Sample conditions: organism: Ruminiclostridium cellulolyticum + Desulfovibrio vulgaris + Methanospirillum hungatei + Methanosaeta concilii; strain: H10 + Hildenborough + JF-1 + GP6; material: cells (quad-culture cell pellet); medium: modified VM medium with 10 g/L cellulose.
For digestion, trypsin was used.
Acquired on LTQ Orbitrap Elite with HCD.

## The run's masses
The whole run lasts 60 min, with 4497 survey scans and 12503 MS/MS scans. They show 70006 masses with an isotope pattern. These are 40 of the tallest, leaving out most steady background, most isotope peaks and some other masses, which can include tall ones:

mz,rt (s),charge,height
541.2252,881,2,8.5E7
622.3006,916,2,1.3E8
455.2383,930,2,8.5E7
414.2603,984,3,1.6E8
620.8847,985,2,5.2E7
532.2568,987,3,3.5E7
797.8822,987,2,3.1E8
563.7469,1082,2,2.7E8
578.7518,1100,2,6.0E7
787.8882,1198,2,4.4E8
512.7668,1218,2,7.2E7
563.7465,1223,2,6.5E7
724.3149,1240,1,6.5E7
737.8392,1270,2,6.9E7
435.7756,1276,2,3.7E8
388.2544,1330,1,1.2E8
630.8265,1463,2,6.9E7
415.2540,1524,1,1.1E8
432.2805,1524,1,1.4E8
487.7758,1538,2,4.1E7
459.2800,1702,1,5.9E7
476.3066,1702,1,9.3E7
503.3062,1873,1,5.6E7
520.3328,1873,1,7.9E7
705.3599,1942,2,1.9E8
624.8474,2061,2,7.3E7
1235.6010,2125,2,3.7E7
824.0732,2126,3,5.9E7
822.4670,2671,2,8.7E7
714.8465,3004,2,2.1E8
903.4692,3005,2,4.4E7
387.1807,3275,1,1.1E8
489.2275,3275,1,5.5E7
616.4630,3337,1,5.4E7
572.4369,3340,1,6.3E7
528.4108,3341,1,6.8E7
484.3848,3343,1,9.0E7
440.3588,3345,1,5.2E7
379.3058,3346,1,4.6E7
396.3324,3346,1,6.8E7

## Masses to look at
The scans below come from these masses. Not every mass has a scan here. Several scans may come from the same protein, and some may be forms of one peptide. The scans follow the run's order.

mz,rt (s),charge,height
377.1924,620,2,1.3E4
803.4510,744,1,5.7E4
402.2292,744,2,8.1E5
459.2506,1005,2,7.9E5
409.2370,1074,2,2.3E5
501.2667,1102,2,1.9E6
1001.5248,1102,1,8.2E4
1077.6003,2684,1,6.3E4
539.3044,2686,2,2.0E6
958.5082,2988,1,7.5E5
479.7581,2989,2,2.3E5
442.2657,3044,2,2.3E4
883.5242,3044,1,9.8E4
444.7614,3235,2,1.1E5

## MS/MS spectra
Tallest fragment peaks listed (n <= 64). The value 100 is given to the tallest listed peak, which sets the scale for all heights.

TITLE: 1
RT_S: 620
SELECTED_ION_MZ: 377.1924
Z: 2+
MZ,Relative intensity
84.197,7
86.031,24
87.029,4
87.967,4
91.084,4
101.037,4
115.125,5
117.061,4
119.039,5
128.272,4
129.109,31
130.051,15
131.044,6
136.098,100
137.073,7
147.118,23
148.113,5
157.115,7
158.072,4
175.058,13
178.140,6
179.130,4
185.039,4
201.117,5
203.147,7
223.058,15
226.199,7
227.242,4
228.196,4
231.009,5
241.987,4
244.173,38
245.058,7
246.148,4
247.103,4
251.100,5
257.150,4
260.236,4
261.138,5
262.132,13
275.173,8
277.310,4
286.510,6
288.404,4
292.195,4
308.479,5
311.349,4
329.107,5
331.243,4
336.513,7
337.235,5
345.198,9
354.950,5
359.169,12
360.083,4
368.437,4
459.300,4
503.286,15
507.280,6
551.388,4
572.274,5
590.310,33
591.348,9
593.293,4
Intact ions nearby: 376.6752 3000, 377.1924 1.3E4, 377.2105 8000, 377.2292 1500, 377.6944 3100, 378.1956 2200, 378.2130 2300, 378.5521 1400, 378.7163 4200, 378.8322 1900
Sequence: YSGTTPK [0.98]
Interpreted peaks:
- y1, 147.12
- y2, 244.17
- y5, 503.29
- y6, 590.31
- b2, 251.10

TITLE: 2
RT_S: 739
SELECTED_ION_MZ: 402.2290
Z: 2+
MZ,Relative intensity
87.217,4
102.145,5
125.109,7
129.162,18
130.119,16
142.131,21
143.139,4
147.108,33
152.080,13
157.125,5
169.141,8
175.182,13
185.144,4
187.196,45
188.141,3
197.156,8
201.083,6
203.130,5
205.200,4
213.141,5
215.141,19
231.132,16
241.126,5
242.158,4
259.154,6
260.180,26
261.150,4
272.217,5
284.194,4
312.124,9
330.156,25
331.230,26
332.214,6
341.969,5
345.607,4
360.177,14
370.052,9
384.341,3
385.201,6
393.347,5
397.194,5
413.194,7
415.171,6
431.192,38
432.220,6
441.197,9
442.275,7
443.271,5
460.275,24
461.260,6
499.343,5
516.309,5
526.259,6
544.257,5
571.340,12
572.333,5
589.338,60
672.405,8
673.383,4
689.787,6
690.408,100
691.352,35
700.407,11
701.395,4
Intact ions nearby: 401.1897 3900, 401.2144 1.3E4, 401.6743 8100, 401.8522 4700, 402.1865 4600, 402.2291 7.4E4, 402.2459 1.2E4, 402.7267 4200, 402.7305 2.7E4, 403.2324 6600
Sequence: LTEEAIK [0.85]
Interpreted peaks:
- y1, 147.11
- y3, 331.23
- y4, 460.28
- y5, 589.34
- b2, 215.14
- b5, 544.26
- y4-H2O, 442.28
- b5-H2O, 526.26

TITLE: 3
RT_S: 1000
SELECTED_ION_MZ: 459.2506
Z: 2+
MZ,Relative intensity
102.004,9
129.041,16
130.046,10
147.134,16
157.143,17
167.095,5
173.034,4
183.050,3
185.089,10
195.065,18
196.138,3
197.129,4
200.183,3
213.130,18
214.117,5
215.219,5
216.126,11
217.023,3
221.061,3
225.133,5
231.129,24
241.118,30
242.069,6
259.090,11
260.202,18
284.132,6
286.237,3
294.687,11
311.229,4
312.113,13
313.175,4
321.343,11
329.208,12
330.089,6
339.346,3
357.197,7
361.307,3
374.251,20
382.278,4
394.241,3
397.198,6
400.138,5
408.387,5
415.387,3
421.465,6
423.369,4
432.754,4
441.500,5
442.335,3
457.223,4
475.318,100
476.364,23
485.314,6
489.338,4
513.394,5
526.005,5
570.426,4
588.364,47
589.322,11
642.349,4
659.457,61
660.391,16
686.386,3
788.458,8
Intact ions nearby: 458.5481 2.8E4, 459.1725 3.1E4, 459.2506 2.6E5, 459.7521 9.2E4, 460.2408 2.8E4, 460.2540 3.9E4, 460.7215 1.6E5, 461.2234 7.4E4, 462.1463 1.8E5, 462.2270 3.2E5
Sequence: EEALTNLK [0.99]
Interpreted peaks:
- y2, 260.20
- y3, 374.25
- y5, 588.36
- y5(2+), 294.69
- y7, 788.46
- b2, 259.09
- b3-H2O, 312.11

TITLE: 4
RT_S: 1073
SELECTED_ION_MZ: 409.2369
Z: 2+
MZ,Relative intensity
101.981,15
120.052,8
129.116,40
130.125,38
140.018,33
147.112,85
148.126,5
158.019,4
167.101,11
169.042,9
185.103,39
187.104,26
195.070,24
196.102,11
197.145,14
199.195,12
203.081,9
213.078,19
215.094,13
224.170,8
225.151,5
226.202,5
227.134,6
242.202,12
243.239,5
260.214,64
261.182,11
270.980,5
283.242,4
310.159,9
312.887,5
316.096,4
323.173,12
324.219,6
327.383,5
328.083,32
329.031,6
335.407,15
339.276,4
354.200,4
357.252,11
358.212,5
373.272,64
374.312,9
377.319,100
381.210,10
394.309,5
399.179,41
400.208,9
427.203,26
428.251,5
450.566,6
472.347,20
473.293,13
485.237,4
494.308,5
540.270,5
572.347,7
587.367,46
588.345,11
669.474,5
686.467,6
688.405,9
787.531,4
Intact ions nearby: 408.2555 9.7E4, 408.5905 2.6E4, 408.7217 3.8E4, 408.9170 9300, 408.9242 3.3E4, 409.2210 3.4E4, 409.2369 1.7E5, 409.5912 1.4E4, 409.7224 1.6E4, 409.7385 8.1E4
Sequence: ETDVLLK [0.99]
Interpreted peaks:
- y1, 147.11
- y3, 373.27
- y4, 472.35
- y5, 587.37
- y6, 688.41
- b2-H2O, 213.08
- b5-H2O, 540.27

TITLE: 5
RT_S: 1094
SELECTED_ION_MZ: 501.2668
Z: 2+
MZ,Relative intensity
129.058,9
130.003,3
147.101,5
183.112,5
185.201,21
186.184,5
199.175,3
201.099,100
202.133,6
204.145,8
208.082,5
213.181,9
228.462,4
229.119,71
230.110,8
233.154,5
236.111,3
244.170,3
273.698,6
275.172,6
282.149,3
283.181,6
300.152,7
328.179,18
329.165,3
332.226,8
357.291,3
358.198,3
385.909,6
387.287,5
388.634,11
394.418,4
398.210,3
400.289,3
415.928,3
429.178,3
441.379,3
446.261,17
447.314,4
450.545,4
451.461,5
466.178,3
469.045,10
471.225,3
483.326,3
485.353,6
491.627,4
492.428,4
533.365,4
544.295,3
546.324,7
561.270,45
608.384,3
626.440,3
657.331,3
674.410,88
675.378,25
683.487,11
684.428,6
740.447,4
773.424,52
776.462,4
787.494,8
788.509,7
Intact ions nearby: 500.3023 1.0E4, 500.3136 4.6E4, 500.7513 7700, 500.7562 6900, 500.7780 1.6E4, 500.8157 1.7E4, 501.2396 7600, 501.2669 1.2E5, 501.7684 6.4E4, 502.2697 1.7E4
Sequence: DLVIDNGAGK [0.90]
Interpreted peaks:
- y3, 275.17
- y6, 561.27
- y8, 773.42
- b2, 229.12
- b3, 328.18
- y7-NH3, 657.33
- y7-NH3(2+), 329.17

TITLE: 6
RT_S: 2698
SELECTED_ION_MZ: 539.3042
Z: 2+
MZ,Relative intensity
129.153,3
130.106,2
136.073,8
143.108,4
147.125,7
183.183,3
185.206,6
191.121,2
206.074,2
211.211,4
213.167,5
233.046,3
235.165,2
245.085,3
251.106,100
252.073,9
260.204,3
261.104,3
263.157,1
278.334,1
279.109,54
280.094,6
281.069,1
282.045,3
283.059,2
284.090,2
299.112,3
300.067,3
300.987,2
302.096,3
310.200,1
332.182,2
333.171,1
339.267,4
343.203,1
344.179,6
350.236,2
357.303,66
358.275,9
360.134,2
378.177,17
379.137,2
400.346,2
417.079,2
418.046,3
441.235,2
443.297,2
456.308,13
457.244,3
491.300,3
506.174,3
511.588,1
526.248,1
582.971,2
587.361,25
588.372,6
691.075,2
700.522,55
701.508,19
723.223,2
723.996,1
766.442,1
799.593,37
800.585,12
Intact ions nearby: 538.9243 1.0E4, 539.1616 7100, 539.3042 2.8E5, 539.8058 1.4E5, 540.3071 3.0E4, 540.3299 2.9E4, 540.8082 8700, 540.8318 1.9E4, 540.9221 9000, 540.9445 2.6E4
Sequence: DYVLMVPLK [0.99]
Interpreted peaks:
- y2, 260.20
- y4, 456.31
- y5, 587.36
- b3, 378.18
- a2, 251.11
- immonium Y, 136.07
- y5+i, 588.37

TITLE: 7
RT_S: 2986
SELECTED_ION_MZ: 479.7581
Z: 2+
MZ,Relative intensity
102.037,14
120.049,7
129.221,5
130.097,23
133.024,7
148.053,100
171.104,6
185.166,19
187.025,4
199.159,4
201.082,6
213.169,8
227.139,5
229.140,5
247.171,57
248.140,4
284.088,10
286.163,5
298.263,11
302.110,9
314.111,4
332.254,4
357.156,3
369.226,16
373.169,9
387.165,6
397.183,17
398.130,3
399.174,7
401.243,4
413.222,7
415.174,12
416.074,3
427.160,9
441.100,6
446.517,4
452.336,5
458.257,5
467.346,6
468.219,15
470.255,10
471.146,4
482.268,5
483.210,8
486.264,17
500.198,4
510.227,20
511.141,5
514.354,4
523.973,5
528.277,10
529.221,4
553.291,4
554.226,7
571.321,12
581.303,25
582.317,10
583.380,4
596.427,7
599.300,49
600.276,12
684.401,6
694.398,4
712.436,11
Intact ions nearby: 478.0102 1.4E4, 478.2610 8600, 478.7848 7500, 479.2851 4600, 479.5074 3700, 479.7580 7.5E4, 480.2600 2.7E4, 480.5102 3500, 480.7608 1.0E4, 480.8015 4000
Sequence: Q[+0.9840]GDILAIVE [0.99]
Interpreted peaks:
- b3, 302.11
- b4, 415.17
- b5, 528.28
- b6, 599.30
- b3-H2O, 284.09
- b4-H2O, 397.18
- b6-H2O, 581.30
- b7-H2O, 694.40

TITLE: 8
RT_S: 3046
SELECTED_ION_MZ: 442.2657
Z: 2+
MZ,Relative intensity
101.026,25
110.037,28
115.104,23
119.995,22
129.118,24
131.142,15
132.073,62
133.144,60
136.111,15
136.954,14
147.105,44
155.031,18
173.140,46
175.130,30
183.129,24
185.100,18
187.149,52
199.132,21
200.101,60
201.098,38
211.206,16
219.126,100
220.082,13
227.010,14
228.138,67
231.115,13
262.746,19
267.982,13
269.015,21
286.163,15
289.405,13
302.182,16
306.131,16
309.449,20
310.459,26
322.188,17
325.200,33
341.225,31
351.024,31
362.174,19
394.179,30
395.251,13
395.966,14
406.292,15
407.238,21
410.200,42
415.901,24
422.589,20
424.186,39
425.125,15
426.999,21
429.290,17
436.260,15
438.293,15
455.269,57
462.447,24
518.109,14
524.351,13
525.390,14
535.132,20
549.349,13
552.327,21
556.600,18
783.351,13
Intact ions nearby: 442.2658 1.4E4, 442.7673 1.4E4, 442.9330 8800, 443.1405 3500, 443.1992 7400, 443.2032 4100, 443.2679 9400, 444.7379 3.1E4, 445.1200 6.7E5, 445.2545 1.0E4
Sequence: NLLNPISL [0.85]
Interpreted peaks:
- b2, 228.14
- b3, 341.23
- b4, 455.27
- b5, 552.33

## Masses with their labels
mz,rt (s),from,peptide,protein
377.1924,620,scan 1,YSGTTPK,cellulase (B8I593)
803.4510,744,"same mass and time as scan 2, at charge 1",LTEEAIK,Radical SAM domain protein (B8I9E8)
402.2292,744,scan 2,LTEEAIK,Radical SAM domain protein (B8I9E8)
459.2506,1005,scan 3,EEALTNLK,Beta-xylanase (B8I5C0)
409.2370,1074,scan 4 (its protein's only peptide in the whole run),ETDVLLK,panC (rests on one peptide)
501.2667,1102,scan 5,DLVIDNGAGK,GerMN domain-containing protein (B8I1A7)
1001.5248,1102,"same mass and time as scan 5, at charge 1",DLVIDNGAGK,GerMN domain-containing protein (B8I1A7)
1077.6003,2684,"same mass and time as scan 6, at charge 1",DYVLMVPLK,Copper amine oxidase domain protein (B8I3E7)
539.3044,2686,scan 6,DYVLMVPLK,Copper amine oxidase domain protein (B8I3E7)
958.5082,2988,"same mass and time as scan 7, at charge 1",Q[+0.9840]GDILAIVE,groES
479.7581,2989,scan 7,Q[+0.9840]GDILAIVE,groES
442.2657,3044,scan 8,NLLNPISL,Pyruvate:ferredoxin oxidoreductase (B8I3S7)
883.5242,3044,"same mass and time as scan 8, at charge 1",NLLNPISL,Pyruvate:ferredoxin oxidoreductase (B8I3S7)
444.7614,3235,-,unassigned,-